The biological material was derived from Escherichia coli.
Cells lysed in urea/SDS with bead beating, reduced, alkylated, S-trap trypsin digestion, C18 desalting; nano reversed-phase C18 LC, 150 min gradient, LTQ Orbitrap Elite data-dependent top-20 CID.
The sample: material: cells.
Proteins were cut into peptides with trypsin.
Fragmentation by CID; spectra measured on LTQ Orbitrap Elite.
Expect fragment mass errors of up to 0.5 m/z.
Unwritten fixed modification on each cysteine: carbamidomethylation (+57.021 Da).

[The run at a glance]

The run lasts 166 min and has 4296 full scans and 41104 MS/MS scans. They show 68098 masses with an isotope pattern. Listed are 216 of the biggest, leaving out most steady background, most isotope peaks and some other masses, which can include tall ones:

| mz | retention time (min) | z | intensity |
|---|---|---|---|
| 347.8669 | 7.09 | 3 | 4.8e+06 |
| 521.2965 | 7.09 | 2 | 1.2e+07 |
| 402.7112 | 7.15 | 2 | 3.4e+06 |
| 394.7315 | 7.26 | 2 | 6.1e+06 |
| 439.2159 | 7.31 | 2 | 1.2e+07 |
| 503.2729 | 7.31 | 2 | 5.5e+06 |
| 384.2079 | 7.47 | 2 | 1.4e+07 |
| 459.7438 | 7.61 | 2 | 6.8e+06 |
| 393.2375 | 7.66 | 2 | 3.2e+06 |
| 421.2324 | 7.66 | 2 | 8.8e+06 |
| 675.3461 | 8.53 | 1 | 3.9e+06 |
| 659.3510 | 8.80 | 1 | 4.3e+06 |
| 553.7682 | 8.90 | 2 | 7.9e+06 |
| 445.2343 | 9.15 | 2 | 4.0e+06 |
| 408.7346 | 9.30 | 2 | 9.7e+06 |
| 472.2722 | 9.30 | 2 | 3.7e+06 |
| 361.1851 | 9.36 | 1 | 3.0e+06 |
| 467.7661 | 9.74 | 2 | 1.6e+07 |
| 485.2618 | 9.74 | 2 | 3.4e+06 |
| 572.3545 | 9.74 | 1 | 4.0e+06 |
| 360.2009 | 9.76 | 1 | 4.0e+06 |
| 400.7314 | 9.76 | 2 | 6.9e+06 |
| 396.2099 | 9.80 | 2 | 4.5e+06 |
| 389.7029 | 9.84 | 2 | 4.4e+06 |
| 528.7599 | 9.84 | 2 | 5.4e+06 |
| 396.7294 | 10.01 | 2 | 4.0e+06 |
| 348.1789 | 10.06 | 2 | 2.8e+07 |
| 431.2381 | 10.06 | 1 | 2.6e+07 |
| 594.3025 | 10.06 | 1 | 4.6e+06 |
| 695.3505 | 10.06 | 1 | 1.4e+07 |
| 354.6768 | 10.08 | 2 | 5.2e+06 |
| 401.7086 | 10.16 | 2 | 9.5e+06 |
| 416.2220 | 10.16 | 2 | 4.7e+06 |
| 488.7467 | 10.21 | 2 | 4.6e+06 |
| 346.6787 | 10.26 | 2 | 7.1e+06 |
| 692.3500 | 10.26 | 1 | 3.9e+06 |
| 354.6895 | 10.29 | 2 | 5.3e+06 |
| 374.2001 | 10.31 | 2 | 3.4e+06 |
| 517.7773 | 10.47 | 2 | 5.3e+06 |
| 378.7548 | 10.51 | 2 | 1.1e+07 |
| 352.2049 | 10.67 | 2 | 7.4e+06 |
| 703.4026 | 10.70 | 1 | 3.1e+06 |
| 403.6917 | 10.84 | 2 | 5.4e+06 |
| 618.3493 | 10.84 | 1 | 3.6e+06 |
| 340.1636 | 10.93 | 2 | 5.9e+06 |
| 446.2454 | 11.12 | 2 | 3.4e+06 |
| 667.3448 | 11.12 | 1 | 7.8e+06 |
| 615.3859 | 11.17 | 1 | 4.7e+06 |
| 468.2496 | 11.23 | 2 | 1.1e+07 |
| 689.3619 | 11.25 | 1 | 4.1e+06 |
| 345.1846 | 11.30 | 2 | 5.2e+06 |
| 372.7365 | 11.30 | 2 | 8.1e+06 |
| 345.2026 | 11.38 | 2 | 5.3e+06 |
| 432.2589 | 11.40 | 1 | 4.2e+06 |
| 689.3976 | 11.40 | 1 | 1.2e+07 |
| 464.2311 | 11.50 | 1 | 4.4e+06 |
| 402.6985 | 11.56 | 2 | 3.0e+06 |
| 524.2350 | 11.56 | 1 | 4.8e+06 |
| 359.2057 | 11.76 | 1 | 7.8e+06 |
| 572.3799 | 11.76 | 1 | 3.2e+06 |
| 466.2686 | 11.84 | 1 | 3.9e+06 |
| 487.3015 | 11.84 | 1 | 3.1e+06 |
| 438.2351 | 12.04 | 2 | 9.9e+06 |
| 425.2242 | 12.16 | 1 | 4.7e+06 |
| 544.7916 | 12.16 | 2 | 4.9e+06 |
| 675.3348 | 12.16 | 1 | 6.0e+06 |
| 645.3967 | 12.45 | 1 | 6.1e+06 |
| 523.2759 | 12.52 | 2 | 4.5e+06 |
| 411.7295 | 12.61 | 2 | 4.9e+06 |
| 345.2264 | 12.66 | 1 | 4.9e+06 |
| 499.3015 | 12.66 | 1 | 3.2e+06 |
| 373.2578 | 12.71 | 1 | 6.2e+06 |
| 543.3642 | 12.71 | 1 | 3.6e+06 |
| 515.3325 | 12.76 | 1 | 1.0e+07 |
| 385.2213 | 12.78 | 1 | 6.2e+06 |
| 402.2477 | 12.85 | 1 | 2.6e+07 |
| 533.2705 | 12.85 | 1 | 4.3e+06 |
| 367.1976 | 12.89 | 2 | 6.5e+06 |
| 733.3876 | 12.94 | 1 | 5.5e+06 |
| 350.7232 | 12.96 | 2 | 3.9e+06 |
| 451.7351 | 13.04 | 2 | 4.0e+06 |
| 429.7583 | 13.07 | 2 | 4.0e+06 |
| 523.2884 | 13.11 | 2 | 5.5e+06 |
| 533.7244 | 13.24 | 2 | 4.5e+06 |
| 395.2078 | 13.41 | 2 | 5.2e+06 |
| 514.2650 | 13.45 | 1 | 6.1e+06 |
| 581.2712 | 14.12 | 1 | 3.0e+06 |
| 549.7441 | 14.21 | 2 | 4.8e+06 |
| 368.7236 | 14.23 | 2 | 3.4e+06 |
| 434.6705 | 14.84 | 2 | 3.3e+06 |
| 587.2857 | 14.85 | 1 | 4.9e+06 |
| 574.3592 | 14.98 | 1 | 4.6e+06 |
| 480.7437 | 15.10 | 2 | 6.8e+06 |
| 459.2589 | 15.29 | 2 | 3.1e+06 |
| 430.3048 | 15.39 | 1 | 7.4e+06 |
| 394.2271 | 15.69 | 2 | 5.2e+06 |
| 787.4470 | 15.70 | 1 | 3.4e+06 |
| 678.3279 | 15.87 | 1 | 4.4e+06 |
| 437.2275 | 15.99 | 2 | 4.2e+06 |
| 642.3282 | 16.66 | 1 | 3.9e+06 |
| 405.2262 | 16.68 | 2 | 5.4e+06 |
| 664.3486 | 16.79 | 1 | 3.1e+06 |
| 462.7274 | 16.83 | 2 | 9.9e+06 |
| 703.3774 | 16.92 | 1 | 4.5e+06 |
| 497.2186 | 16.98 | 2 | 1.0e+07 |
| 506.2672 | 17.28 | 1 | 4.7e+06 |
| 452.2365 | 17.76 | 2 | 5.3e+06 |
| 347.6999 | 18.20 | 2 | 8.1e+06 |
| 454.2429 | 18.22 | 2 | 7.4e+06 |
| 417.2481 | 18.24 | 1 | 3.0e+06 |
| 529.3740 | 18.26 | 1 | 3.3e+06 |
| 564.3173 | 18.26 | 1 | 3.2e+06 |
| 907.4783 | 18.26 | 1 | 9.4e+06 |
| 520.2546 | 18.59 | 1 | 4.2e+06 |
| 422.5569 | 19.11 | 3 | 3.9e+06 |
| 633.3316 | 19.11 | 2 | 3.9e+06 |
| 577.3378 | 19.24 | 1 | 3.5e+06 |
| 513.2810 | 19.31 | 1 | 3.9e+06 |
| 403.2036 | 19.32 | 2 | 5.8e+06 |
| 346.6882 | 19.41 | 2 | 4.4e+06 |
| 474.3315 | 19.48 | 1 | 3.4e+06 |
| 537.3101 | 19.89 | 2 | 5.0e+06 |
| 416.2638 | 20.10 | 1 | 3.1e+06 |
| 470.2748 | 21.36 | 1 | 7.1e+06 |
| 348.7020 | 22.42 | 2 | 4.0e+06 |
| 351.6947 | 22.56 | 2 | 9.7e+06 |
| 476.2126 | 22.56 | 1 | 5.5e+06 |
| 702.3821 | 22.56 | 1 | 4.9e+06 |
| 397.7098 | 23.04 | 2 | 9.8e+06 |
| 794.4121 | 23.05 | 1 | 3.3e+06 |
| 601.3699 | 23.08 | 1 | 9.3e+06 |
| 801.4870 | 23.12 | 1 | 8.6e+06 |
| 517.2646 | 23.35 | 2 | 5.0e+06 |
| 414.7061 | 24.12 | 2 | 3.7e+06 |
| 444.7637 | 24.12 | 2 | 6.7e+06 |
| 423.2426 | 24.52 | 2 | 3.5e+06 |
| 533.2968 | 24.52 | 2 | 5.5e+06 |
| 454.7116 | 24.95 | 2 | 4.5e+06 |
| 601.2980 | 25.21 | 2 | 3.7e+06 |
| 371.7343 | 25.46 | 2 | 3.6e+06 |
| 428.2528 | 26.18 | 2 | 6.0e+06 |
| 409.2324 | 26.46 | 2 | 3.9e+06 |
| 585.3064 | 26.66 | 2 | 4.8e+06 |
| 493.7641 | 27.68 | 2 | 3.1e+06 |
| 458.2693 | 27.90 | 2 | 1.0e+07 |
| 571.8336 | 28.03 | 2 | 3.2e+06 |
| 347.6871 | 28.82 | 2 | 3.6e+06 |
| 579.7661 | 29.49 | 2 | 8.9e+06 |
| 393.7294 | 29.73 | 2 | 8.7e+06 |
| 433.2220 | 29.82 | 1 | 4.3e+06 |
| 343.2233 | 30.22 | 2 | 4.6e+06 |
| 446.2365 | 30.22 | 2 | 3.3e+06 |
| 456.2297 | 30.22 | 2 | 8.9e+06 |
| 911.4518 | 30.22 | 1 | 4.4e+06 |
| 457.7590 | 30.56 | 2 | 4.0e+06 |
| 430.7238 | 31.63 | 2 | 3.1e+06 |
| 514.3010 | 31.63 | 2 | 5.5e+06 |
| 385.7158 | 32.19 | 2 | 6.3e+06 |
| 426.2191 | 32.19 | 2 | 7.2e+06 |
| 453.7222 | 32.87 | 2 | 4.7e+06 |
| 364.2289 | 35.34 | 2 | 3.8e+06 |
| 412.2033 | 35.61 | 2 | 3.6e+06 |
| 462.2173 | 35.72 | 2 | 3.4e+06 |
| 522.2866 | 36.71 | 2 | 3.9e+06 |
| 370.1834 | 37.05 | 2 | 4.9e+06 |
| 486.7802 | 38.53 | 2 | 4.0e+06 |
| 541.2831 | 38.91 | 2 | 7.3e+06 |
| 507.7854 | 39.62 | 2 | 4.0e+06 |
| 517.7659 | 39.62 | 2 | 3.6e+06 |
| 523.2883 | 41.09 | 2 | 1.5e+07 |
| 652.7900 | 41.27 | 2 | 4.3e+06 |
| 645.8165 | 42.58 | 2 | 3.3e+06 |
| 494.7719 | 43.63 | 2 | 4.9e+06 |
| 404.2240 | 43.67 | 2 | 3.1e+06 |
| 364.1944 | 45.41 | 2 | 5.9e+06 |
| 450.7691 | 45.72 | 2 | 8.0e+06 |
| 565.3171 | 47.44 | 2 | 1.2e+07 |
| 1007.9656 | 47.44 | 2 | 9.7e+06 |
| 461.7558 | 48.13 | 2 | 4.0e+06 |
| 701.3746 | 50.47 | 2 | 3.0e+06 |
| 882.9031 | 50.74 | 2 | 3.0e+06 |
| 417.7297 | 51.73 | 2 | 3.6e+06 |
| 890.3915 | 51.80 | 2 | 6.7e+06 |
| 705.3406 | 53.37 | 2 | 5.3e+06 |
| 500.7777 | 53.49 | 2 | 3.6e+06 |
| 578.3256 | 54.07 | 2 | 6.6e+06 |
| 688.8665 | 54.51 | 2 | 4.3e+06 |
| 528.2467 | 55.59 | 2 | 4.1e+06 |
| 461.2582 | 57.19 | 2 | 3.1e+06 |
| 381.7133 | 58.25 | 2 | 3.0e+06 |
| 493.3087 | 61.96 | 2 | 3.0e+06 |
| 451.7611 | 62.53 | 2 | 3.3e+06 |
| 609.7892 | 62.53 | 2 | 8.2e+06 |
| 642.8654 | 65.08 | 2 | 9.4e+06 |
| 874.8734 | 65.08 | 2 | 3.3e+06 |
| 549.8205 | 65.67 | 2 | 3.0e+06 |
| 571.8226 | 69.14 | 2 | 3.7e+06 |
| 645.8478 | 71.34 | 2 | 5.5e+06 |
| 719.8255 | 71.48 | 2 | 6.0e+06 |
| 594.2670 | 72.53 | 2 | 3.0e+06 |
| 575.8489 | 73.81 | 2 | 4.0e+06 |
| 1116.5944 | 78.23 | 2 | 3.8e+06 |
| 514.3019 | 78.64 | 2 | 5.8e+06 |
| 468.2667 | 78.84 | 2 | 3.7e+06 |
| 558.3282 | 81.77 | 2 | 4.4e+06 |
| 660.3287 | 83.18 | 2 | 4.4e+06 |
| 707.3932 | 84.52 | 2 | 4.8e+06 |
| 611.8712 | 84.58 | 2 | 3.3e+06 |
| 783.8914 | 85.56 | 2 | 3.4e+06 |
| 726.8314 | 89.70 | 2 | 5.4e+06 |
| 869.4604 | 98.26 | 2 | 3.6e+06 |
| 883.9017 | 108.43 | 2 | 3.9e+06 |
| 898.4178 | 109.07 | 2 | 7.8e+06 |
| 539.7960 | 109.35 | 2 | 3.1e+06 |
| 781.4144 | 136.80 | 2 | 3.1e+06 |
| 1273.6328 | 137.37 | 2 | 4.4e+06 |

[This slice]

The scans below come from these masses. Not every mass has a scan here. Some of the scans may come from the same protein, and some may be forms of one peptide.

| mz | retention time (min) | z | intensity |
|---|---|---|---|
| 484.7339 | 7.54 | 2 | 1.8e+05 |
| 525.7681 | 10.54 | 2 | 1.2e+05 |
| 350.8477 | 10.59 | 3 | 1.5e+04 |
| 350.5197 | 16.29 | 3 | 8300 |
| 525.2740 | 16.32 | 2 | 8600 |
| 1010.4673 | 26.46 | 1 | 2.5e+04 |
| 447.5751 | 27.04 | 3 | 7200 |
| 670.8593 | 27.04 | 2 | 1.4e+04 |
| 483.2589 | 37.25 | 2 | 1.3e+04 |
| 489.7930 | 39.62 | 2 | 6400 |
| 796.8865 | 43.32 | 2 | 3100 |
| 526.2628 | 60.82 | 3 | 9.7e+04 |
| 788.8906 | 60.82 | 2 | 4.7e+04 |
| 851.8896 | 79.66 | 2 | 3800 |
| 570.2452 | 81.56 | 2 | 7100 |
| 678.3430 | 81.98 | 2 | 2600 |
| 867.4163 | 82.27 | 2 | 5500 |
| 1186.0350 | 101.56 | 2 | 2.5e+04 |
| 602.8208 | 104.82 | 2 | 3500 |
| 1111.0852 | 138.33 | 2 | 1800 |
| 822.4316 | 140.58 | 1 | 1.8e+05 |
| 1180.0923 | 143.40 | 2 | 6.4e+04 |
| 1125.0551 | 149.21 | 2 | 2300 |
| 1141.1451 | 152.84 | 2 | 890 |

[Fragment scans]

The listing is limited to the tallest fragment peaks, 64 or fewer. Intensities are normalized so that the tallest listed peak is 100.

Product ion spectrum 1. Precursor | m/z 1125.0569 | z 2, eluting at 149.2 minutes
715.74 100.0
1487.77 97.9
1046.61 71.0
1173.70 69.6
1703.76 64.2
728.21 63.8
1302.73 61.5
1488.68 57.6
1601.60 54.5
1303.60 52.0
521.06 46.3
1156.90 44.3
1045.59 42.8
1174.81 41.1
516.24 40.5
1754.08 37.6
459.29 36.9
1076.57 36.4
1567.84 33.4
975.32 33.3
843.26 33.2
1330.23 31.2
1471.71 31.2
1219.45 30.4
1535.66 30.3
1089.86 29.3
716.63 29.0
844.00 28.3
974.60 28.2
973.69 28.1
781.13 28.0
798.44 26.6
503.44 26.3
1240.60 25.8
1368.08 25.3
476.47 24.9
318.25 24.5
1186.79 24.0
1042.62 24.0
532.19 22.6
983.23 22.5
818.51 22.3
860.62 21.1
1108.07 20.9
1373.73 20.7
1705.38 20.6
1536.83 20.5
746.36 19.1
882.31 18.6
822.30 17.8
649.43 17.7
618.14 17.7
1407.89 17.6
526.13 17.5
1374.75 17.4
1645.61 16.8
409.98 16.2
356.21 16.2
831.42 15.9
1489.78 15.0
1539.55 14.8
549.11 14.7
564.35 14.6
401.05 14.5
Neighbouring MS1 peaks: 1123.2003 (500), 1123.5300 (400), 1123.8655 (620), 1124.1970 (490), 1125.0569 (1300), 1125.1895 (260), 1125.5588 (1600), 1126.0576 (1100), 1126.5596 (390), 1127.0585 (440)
Peptide candidates:
- GDDFITLNAEQAMQGAADILR, near certain, 99%
Source protein: NADH-quinone oxidoreductase subunit G (nuoG, P33602)
What each peak is:
* 1487.77 = y14
* 1173.70 = y11
* 1302.73 = y12
* 1488.68 = y14 isotope
* 1303.60 = y12 isotope
* 1045.59 = y10
* 1174.81 = y11 isotope
* 516.24 = y4
* 1076.57 = b10
* 974.60 = y9
* 1373.73 = y13
* 649.43 = b6
* 1374.75 = y13 isotope

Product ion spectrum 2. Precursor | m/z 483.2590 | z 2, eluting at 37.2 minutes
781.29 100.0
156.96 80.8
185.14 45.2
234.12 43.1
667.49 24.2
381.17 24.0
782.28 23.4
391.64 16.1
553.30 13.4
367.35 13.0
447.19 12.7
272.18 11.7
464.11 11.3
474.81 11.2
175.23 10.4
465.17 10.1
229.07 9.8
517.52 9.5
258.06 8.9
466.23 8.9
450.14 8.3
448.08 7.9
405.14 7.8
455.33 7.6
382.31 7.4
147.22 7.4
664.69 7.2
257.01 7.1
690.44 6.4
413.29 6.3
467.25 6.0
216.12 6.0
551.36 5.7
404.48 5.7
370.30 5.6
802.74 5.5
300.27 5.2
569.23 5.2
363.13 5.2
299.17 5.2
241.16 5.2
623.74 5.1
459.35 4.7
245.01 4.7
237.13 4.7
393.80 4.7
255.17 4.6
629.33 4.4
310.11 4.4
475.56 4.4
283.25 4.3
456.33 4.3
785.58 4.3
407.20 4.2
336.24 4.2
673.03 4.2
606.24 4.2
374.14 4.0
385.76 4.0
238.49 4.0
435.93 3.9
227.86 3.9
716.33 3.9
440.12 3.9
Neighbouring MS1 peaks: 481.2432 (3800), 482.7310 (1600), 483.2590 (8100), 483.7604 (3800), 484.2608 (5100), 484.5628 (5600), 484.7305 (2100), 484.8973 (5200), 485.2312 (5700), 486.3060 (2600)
Peptide candidates:
- ALNNATFSK, near certain, 99%
Source protein: Alpha-2-macroglobulin (yfhM, P76578)
What each peak is:
* 781.29 = y7
* 156.96 = a2
* 185.14 = b2
* 234.12 = y2
* 667.49 = y6
* 381.17 = y3
* 782.28 = y7 isotope
* 391.64 = y7 2+
* 553.30 = y5
* 382.31 = y3 isotope
* 147.22 = y1
* 413.29 = b4
* 216.12 = y2-H2O
* 299.17 = b3

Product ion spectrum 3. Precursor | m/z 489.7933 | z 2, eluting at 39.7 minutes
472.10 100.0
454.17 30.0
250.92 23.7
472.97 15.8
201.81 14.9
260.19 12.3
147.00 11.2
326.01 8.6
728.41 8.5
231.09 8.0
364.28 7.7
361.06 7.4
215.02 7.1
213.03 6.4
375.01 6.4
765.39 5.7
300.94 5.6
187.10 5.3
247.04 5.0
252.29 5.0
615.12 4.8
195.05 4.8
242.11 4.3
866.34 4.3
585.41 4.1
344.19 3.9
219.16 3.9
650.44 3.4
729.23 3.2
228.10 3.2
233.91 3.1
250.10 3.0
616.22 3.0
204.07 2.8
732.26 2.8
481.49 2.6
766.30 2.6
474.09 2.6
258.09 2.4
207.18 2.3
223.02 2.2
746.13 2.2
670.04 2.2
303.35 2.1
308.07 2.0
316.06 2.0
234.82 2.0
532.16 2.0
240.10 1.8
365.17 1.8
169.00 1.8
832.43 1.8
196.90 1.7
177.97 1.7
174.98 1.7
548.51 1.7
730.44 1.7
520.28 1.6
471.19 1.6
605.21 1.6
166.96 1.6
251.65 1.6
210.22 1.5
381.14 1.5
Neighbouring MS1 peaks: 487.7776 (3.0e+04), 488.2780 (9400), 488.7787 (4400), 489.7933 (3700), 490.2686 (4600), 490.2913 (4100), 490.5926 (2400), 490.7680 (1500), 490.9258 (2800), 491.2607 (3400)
Peptide candidates:
- LHIAAPTAGK, near certain, 98%
Source protein: Alpha-2-macroglobulin (yfhM, P76578)
What each peak is:
* 250.92 = b2
* 147.00 = y1
* 728.41 = y8
* 364.28 = b3
* 615.12 = y7
* 729.23 = y8 isotope
* 204.07 = y2
* 258.09 = y3-NH3
* 223.02 = a2
* 308.07 = y7 2+
* 365.17 = b3 isotope

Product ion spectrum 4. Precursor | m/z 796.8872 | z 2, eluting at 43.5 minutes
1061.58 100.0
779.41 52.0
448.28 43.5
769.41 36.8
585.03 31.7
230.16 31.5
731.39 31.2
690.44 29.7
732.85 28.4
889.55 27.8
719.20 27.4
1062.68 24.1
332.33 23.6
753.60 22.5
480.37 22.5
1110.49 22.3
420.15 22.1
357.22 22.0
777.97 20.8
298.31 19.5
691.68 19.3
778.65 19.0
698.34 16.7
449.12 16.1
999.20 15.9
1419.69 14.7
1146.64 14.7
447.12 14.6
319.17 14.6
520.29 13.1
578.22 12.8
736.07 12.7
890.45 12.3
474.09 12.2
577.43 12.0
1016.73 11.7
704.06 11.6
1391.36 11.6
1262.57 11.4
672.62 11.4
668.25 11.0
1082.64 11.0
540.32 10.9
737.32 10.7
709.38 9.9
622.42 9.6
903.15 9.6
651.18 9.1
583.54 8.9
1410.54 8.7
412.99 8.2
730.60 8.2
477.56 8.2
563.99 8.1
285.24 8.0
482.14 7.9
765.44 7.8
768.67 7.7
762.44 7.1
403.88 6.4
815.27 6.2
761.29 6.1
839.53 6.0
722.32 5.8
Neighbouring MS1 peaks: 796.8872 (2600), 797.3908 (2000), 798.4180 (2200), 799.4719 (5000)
Peptide candidates:
- ALM[Oxidation]AEGDKAIEGTDR, near certain, 99%
Source protein: Acetyl-coenzyme A synthetase (acs, Q8X5T5)
What each peak is:
* 1061.58 = y10
* 448.28 = y4
* 690.44 = y6
* 889.55 = y8
* 1062.68 = y10 isotope
* 332.33 = b3
* 449.12 = y4 isotope
* 890.45 = y8 isotope
* 577.43 = y5

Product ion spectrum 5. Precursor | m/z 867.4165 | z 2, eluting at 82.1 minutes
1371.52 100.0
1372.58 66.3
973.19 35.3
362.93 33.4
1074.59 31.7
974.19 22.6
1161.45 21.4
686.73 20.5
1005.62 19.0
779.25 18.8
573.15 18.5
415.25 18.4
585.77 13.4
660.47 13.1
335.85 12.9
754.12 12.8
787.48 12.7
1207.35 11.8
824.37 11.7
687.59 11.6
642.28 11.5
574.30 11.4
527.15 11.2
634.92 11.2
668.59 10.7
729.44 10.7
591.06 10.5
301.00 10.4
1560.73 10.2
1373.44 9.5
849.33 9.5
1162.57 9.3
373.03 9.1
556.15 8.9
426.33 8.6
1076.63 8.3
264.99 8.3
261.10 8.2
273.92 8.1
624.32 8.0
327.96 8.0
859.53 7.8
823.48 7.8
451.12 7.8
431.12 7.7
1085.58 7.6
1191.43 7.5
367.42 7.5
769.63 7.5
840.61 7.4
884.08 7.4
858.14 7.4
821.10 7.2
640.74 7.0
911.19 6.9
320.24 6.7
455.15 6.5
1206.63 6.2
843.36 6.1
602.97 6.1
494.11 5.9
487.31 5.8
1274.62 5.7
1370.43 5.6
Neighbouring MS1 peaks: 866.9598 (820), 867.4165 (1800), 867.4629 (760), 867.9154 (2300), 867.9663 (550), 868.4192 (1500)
Peptide candidates:
- YAQPLSTDEWQNGPK, near certain, 99%
Source protein: Glycogen debranching enzyme (glgX, Q8X6X8)
What each peak is:
* 1371.52 = y12
* 1372.58 = y12 isotope
* 973.19 = y8
* 362.93 = b3
* 1074.59 = y9
* 974.19 = y8 isotope
* 1161.45 = y10
* 686.73 = y12 2+
* 1005.62 = b9
* 573.15 = b5
* 415.25 = y4
* 660.47 = b6
* 642.28 = b6-H2O
* 729.44 = y6
* 301.00 = y3
* 1162.57 = y10 isotope
* 556.15 = b5-NH3
* 1191.43 = b10
* 487.31 = y8 2+
* 1274.62 = y11

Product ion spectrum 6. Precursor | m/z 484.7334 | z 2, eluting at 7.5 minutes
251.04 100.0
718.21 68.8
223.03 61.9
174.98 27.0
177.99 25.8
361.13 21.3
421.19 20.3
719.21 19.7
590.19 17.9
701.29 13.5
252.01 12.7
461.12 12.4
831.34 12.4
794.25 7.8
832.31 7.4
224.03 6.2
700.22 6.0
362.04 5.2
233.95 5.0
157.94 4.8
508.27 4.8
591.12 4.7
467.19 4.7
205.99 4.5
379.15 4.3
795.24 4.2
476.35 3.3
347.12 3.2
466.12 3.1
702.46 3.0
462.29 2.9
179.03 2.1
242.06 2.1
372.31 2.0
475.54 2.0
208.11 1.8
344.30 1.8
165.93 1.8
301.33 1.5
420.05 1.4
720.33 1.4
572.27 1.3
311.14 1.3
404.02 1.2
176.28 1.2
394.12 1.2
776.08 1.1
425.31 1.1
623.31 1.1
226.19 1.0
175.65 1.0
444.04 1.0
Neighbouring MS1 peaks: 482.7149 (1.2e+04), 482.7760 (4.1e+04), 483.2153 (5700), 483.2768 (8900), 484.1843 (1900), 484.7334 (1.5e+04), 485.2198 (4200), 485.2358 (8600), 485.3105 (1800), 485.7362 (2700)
Peptide candidates:
- HLQENGDR, near certain, 99%
Source protein: Acetyl-coenzyme A synthetase (acs, Q8X5T5)
What each peak is:
* 251.04 = b2
* 718.21 = y6
* 223.03 = a2
* 174.98 = y1
* 361.13 = b3-H2O
* 719.21 = y6 isotope
* 590.19 = y5
* 701.29 = y6-NH3
* 461.12 = y4
* 831.34 = y7
* 794.25 = b7
* 832.31 = y7 isotope
* 700.22 = y6-H2O
* 157.94 = y1-NH3
* 508.27 = b4
* 591.12 = y5 isotope
* 379.15 = b3
* 795.24 = b7 isotope
* 347.12 = y3
* 702.46 = y6-NH3 isotope
* 462.29 = y4 isotope

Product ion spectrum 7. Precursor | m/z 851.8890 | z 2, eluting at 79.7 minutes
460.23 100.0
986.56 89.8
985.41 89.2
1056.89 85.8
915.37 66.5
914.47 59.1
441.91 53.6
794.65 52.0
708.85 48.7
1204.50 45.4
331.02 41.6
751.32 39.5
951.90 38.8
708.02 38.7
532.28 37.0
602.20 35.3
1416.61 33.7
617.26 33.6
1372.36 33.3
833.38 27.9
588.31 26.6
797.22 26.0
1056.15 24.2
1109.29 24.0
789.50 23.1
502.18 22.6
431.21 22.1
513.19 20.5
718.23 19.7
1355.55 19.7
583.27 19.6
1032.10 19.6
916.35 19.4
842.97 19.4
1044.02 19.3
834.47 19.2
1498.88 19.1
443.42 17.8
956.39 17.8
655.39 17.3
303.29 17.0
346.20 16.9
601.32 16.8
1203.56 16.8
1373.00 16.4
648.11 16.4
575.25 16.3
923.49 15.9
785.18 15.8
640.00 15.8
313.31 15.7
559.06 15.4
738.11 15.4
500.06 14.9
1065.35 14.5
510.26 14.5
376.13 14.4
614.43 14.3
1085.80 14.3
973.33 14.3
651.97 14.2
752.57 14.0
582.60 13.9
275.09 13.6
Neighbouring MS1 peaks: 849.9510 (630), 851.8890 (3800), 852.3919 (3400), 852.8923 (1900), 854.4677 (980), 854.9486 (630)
Peptide candidates:
- DGDPDFAAYYKEPSK, near certain, 99%
Source protein: Phosphoglycerol transferase I (mdoB, Q8XB59)
What each peak is:
* 460.23 = y4
* 985.41 = y8
* 914.47 = y7
* 794.65 = y14 2+
* 331.02 = y3
* 751.32 = y6
* 602.20 = y10 2+
* 1372.36 = b12
* 588.31 = y5
* 718.23 = b7
* 1355.55 = b12-NH3
* 842.97 = p-H2O 2+
* 1203.56 = y10
* 500.06 = b5

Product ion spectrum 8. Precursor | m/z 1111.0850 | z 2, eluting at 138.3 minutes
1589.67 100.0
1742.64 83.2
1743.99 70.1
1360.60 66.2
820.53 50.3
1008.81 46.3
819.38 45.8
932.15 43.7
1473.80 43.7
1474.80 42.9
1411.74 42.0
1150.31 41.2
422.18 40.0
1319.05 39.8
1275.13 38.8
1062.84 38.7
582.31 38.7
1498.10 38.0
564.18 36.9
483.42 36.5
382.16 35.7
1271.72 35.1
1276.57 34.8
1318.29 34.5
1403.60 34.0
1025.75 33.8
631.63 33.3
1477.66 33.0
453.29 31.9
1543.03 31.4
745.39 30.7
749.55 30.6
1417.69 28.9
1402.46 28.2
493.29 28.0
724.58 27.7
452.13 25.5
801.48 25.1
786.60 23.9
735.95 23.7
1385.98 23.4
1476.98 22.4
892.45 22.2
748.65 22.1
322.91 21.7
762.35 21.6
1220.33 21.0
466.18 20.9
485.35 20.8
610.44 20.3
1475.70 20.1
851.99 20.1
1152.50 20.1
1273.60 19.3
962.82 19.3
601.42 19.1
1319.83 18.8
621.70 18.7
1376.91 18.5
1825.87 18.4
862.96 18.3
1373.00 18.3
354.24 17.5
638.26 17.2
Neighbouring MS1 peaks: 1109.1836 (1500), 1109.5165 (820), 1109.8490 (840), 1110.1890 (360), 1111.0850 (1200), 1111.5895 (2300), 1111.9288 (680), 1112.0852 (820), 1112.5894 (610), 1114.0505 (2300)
Peptide candidates:
- SGEQVMLVTNETLAPLYLDK, very likely, 90%
Source protein: 3-dehydroquinate synthase (aroB, Q8X824)
What each peak is:
* 1589.67 = y14
* 819.38 = y7
* 932.15 = y8
* 1473.80 = b14
* 1474.80 = b14 isotope
* 1276.57 = y11
* 745.39 = b7
* 1402.46 = b13
* 801.48 = y7-H2O
* 786.60 = y14-H2O 2+
* 1476.98 = y13
* 851.99 = y15-H2O 2+

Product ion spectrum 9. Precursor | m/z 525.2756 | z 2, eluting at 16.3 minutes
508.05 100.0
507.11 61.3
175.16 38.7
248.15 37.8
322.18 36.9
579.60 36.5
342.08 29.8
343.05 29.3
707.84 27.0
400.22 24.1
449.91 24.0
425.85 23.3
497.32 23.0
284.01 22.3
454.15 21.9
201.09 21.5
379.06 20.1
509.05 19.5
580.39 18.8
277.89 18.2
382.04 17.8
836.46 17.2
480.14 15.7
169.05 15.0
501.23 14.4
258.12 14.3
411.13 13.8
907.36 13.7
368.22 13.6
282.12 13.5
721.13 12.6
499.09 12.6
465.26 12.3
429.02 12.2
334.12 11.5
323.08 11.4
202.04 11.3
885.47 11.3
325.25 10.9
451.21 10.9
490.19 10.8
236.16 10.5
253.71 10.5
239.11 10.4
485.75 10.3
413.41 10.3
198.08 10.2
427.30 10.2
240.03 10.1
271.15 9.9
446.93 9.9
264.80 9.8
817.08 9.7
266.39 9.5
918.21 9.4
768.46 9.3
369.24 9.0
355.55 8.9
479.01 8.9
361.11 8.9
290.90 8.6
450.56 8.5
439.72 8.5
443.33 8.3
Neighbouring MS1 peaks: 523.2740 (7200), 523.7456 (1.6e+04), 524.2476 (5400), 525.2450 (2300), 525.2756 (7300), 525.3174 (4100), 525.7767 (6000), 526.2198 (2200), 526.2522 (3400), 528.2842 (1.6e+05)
Peptide candidates:
- AAAEQEKFR, near certain, 99%
Source protein: Glycine cleavage system transcriptional activator (gcvA, P0A9F8)
What each peak is:
* 175.16 = y1
* 322.18 = y2
* 579.60 = y4
* 454.15 = b5-NH3 or y7 2+
* 836.46 = y6
* 907.36 = y7
* 325.25 = b4-H2O

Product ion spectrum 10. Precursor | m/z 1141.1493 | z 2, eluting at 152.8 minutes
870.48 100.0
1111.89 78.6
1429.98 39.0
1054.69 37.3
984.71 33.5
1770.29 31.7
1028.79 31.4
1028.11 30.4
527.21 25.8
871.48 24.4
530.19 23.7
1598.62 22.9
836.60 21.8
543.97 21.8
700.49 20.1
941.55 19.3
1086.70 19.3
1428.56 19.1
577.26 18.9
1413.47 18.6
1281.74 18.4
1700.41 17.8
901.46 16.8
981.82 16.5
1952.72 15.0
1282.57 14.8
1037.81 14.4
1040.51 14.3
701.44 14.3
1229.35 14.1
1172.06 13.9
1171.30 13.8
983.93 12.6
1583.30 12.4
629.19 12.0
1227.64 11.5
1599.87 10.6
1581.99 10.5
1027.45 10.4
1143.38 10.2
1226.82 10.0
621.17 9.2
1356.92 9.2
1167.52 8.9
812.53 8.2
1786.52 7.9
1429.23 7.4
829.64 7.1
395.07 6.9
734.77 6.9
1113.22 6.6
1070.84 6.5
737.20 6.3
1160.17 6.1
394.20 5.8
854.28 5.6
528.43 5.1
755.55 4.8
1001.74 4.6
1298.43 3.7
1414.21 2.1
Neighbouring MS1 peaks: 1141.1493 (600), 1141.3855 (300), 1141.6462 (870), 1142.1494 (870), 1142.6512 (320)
Peptide candidates:
- VQPGDSVAVFGLGAIGLAVVQGAR, very likely, 90%
Source protein: S-(hydroxymethyl)glutathione dehydrogenase (frmA, Q8X5J4)
What each peak is:
* 870.48 = y9
* 1111.89 = y12
* 1054.69 = y11
* 871.48 = y9 isotope
* 530.19 = y5
* 700.49 = y7
* 941.55 = y20-H2O 2+
* 1428.56 = y15
* 1281.74 = y14
* 1282.57 = y14 isotope
* 1040.51 = b11-NH3
* 629.19 = y6
* 1227.64 = b13
* 1581.99 = b17
* 1027.45 = y22 2+
* 737.20 = b8-NH3
* 1298.43 = b14

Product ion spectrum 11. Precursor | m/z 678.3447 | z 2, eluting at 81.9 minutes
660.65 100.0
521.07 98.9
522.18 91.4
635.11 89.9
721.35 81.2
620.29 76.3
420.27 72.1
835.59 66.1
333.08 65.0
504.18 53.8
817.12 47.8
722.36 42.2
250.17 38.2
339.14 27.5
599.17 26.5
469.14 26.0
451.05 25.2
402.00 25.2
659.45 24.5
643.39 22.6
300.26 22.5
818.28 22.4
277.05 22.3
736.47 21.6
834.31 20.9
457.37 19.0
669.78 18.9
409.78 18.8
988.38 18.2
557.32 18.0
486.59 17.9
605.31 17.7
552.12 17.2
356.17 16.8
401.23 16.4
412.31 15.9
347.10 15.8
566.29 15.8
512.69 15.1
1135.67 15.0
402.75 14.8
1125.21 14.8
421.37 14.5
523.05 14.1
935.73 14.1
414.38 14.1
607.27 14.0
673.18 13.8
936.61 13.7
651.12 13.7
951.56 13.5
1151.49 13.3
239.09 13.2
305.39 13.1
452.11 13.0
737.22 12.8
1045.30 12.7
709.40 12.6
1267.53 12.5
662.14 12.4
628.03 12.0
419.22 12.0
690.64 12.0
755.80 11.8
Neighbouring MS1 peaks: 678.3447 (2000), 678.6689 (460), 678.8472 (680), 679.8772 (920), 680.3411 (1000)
Peptide candidates: no reliable match

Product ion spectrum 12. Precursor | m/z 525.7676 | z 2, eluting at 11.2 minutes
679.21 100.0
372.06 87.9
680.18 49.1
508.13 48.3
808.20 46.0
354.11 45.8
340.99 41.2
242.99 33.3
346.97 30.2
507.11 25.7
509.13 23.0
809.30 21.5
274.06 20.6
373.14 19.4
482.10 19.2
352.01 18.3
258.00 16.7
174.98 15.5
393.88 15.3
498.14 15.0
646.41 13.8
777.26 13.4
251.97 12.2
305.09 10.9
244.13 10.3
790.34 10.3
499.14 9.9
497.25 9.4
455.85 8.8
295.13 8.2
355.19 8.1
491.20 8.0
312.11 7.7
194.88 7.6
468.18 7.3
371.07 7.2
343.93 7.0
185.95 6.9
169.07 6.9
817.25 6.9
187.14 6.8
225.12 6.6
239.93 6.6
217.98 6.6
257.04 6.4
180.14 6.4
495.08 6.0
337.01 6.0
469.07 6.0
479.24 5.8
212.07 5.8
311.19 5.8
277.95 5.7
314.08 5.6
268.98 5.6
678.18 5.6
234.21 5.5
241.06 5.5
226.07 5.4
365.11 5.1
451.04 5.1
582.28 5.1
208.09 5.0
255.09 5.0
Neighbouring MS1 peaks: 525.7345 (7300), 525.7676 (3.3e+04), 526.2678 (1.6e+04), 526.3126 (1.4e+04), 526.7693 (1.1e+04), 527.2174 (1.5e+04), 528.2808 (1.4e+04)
Peptide candidates:
- GGKEPNYSAK, near certain, 99%
Source protein: Phospho-2-dehydro-3-deoxyheptonate aldolase, Phe-sensitive (aroG, P0AB92)
What each peak is:
* 679.21 = y6
* 372.06 = b4
* 680.18 = y6 isotope
* 808.20 = y7
* 354.11 = b4-H2O
* 242.99 = b3
* 809.30 = y7 isotope
* 373.14 = b4 isotope
* 305.09 = y3
* 497.25 = y9 2+
* 355.19 = b4-H2O isotope
* 468.18 = y4
* 225.12 = b3-H2O
* 217.98 = y2
* 582.28 = y5

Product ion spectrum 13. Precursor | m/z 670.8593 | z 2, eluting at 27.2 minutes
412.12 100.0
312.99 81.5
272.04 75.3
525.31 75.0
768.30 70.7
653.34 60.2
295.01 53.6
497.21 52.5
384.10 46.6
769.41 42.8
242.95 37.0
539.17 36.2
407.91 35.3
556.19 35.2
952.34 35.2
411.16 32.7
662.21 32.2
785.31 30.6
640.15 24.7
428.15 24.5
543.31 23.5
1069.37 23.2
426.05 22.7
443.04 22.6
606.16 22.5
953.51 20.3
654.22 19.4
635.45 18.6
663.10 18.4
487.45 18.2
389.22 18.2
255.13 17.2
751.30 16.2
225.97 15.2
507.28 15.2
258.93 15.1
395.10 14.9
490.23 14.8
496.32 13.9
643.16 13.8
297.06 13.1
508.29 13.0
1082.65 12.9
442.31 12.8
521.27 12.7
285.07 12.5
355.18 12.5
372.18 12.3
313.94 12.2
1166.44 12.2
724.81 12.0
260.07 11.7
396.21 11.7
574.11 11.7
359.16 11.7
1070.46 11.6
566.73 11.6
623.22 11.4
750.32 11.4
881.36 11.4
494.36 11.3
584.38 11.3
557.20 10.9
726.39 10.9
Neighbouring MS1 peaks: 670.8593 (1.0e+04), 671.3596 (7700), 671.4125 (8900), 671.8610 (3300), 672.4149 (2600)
Peptide candidates:
- NGAEAITQQRPR, near certain, 99%
Source protein: HTH-type transcriptional regulator UlaR (ulaR, P0A9W2)
What each peak is:
* 272.04 = y2
* 242.95 = b3
* 539.17 = b6-NH3 or y4-NH3
* 556.19 = y4 or b6
* 411.16 = y3-NH3
* 662.21 = p-H2O 2+
* 785.31 = y6
* 640.15 = b7-NH3
* 428.15 = y3
* 1069.37 = b10
* 426.05 = b5-NH3
* 443.04 = b5
* 225.97 = b3-NH3
* 372.18 = b4
* 1166.44 = b11
* 1070.46 = b10 isotope
* 881.36 = y7-NH3

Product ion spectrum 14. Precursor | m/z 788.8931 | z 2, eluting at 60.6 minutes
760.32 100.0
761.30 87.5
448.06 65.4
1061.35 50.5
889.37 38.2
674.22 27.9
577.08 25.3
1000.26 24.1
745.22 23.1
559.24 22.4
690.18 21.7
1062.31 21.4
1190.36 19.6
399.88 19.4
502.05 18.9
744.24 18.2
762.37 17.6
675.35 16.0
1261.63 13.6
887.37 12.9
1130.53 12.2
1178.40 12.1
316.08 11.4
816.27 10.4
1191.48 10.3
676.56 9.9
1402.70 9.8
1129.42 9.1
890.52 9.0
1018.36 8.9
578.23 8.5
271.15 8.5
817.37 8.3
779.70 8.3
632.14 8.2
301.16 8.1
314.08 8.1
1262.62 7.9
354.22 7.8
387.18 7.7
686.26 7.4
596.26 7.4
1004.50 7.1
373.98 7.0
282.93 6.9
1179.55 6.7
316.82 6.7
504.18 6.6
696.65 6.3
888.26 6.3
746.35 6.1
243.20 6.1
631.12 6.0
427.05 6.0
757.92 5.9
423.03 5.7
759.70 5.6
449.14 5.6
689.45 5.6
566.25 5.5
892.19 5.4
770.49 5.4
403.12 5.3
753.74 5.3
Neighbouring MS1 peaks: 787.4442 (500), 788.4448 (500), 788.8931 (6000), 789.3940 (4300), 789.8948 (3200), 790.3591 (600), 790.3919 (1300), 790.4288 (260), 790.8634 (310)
Against scan 4, the neutral mass is about 15.99 Da lighter. Recurring here: that scan's y4, y5, y6, y8 and y10. Shifted by that mass: that scan's b3 to 316.08.
Peptide candidates:
- ALMAEGDKAIEGTDR, near certain, 99%
Source protein: Acetyl-coenzyme A synthetase (acs, Q8X5T5)
What each peak is:
* 761.30 = y7
* 448.06 = y4
* 1061.35 = y10
* 889.37 = y8
* 577.08 = y5
* 1000.26 = b10
* 690.18 = y6
* 1062.31 = y10 isotope
* 1190.36 = y11
* 744.24 = y7-NH3 or y14-H2O 2+
* 762.37 = y7 isotope
* 1261.63 = y12
* 887.37 = b9
* 316.08 = b3
* 816.27 = b8
* 1191.48 = y11 isotope
* 1129.42 = b11
* 890.52 = y8 isotope
* 578.23 = y5 isotope
* 779.70 = p-H2O 2+
* 1262.62 = y12 isotope
* 387.18 = b4
* 1004.50 = y9
* 373.98 = y3-NH3
* 696.65 = y13 2+
* 888.26 = b9 isotope
* 631.12 = y12 2+
* 449.14 = y4 isotope
* 753.74 = y14 2+

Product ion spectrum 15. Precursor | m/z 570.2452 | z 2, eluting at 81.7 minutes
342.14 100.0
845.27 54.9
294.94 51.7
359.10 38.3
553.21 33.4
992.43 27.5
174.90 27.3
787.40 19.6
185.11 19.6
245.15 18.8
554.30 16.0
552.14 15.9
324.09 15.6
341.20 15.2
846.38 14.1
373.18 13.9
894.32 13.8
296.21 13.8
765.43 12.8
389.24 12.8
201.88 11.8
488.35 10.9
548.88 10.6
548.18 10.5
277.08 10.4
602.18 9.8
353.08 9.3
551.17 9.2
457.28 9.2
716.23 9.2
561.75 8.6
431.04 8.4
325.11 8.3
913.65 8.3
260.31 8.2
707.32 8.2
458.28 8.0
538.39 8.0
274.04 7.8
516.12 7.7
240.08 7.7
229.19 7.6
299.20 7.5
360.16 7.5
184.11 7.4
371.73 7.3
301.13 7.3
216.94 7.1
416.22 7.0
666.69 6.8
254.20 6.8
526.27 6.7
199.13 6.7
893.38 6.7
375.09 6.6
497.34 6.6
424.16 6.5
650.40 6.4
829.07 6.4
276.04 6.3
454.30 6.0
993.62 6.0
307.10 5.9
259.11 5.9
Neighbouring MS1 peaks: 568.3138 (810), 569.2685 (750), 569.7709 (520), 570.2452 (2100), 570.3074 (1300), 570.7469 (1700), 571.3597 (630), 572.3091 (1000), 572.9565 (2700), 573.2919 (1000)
Peptide candidates:
- DGRSWNEFE, near certain, 99%
Source protein: Glucose-6-phosphate 1-dehydrogenase (zwf, Q8XCJ6)
What each peak is:
* 845.27 = b7
* 294.94 = y2
* 359.10 = b6 2+
* 992.43 = b8
* 846.38 = b7 isotope
* 277.08 = y2-H2O
* 602.18 = b5
* 716.23 = b6
* 538.39 = y4
* 301.13 = a3
* 416.22 = b4
* 424.16 = y3
* 993.62 = b8 isotope

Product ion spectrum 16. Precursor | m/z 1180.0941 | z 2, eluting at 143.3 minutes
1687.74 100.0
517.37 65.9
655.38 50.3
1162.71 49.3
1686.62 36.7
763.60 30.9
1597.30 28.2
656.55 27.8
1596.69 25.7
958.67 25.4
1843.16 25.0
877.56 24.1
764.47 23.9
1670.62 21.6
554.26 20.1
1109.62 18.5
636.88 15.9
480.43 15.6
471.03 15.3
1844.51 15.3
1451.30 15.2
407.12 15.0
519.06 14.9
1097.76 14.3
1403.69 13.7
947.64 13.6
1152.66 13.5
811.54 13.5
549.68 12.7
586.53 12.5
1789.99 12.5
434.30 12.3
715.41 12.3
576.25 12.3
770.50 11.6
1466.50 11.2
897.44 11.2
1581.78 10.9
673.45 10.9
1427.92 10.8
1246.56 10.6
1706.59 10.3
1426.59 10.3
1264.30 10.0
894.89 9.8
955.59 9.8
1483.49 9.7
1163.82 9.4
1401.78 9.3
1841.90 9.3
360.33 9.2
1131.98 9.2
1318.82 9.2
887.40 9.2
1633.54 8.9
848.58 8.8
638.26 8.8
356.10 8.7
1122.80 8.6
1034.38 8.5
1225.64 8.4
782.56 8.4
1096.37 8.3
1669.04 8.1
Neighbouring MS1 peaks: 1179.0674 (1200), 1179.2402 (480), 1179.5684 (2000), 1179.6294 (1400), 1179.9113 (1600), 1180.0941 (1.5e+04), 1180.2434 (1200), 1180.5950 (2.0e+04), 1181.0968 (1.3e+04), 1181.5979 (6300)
Peptide candidates:
- [Gln->pyro-Glu]-QVLFTTPYYDNSALFVGQQGK, near certain, 99%
Source protein: Putative ABC transporter arginine-binding protein 2 (artI, P30859)
What each peak is:
* 517.37 = y5
* 655.38 = b6-H2O
* 1686.62 = y15
* 763.60 = y7
* 656.55 = b6-H2O isotope
* 1596.69 = b14
* 554.26 = b5-H2O
* 471.03 = b4
* 947.64 = y9
* 770.50 = b7
* 673.45 = b6
* 1246.56 = y12-NH3
* 1426.59 = y13
* 1483.49 = b13
* 1034.38 = y10
* 1096.37 = b9

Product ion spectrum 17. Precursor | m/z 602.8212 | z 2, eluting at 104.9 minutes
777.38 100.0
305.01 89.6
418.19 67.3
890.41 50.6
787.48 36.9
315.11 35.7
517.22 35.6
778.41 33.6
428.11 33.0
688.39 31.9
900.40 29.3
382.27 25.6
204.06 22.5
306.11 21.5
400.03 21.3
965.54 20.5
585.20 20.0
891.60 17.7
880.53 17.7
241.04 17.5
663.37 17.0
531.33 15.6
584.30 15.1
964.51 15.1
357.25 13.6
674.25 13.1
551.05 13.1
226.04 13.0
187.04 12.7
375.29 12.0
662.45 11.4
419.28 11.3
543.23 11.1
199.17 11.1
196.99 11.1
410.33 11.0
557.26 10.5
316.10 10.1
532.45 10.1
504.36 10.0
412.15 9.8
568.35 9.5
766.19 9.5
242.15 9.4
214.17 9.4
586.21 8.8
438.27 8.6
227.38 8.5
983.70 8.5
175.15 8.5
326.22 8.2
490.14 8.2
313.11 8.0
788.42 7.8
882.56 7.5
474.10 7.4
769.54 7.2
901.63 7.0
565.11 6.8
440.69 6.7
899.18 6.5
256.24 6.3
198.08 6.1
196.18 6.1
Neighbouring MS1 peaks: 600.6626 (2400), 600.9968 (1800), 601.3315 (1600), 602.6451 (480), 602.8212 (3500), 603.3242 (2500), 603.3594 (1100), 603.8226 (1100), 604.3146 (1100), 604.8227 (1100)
Peptide candidates:
- ADQIDMLITGK, near certain, 99%
Source protein: HTH-type transcriptional regulator UlaR (ulaR, P0A9W2)
What each peak is:
* 777.38 = y7
* 305.01 = y3
* 418.19 = y4
* 890.41 = y8
* 787.48 = b7
* 315.11 = b3
* 778.41 = y7 isotope
* 428.11 = b4
* 900.40 = b8
* 204.06 = y2
* 891.60 = y8 isotope
* 531.33 = y5
* 674.25 = b6
* 187.04 = b2
* 662.45 = y6
* 419.28 = y4 isotope
* 543.23 = b5
* 788.42 = b7 isotope

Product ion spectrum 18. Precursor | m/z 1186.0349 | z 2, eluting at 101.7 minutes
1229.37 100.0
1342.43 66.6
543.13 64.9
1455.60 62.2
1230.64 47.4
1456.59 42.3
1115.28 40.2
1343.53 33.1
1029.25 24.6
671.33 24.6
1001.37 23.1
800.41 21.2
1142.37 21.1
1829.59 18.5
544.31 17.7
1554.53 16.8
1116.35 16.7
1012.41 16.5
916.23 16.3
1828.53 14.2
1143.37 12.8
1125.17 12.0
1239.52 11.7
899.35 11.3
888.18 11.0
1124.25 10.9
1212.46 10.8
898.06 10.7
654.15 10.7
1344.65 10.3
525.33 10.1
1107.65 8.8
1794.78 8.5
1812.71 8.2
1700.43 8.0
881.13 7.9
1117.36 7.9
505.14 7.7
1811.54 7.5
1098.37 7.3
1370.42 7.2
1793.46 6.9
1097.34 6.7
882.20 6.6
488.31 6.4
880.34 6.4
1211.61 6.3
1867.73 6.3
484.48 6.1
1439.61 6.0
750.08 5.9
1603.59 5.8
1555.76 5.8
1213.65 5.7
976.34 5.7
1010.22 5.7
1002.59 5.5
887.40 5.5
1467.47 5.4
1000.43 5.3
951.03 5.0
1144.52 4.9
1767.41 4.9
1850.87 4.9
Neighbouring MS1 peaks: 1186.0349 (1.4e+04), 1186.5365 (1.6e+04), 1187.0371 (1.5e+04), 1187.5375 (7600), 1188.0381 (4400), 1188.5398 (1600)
Peptide candidates:
- FWAGYSWQDNSDGSGAVRPDR, very likely, 90%
Source protein: Alpha-2-macroglobulin (yfhM, P76578)
What each peak is:
* 1342.43 = b11
* 543.13 = y4
* 1230.64 = y12
* 1343.53 = b11 isotope
* 1029.25 = y10
* 1829.59 = b17 isotope
* 544.31 = y4 isotope
* 1012.41 = y10-NH3
* 1828.53 = b17
* 1124.25 = b9-NH3
* 1212.46 = y12-H2O
* 898.06 = b7
* 1812.71 = b17-NH3 isotope
* 1811.54 = b17-NH3
* 1098.37 = y11-H2O
* 880.34 = b7-H2O
* 1439.61 = b12-H2O
* 1213.65 = y12-H2O isotope

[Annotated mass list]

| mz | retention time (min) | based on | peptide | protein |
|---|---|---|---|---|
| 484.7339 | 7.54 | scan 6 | HLQENGDR | acs |
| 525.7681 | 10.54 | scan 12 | GGKEPNYSAK | aroG |
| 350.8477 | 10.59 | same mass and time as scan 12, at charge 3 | GGKEPNYSAK | aroG |
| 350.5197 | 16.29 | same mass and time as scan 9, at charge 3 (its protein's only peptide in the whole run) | AAAEQEKFR | gcvA (rests on one peptide) |
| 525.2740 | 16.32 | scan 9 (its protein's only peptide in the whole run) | AAAEQEKFR | gcvA (rests on one peptide) |
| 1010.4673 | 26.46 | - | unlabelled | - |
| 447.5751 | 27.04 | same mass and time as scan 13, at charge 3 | NGAEAITQQRPR | ulaR |
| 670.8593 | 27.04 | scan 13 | NGAEAITQQRPR | ulaR |
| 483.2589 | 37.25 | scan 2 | ALNNATFSK | yfhM |
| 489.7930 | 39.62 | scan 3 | LHIAAPTAGK | yfhM |
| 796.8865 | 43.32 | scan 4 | ALM[Oxidation]AEGDKAIEGTDR | acs |
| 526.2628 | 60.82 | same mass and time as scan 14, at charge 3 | ALMAEGDKAIEGTDR | acs |
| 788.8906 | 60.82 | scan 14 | ALMAEGDKAIEGTDR | acs |
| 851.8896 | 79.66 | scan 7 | DGDPDFAAYYKEPSK | mdoB |
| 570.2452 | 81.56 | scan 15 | DGRSWNEFE | zwf |
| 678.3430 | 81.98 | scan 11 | unlabelled | - |
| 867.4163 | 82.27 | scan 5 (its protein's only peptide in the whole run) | YAQPLSTDEWQNGPK | glgX (rests on one peptide) |
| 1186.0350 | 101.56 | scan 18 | FWAGYSWQDNSDGSGAVRPDR | yfhM |
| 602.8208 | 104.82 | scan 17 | ADQIDMLITGK | ulaR |
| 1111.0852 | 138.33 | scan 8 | SGEQVMLVTNETLAPLYLDK | aroB |
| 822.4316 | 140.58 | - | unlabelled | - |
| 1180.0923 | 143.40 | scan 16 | [Gln->pyro-Glu]-QVLFTTPYYDNSALFVGQQGK | artI |
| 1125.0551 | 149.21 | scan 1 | GDDFITLNAEQAMQGAADILR | nuoG |
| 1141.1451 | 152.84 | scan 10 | VQPGDSVAVFGLGAIGLAVVQGAR | frmA |

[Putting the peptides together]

- Scans 2, 3 and 18: 3 peptides of Alpha-2-macroglobulin (yfhM, P76578). These scans cover residues 145-153, 737-757 and 775-784 of its 1653 residues.
- Scans 4, 6 and 14: 2 peptides of Acetyl-coenzyme A synthetase (acs, Q8X5T5). These scans cover residues 85-92 and 363-377 of its 652 residues.
- Scans 13 and 17: 2 peptides of HTH-type transcriptional regulator UlaR (ulaR, P0A9W2). These scans cover residues 54-65 and 221-231 of its 251 residues.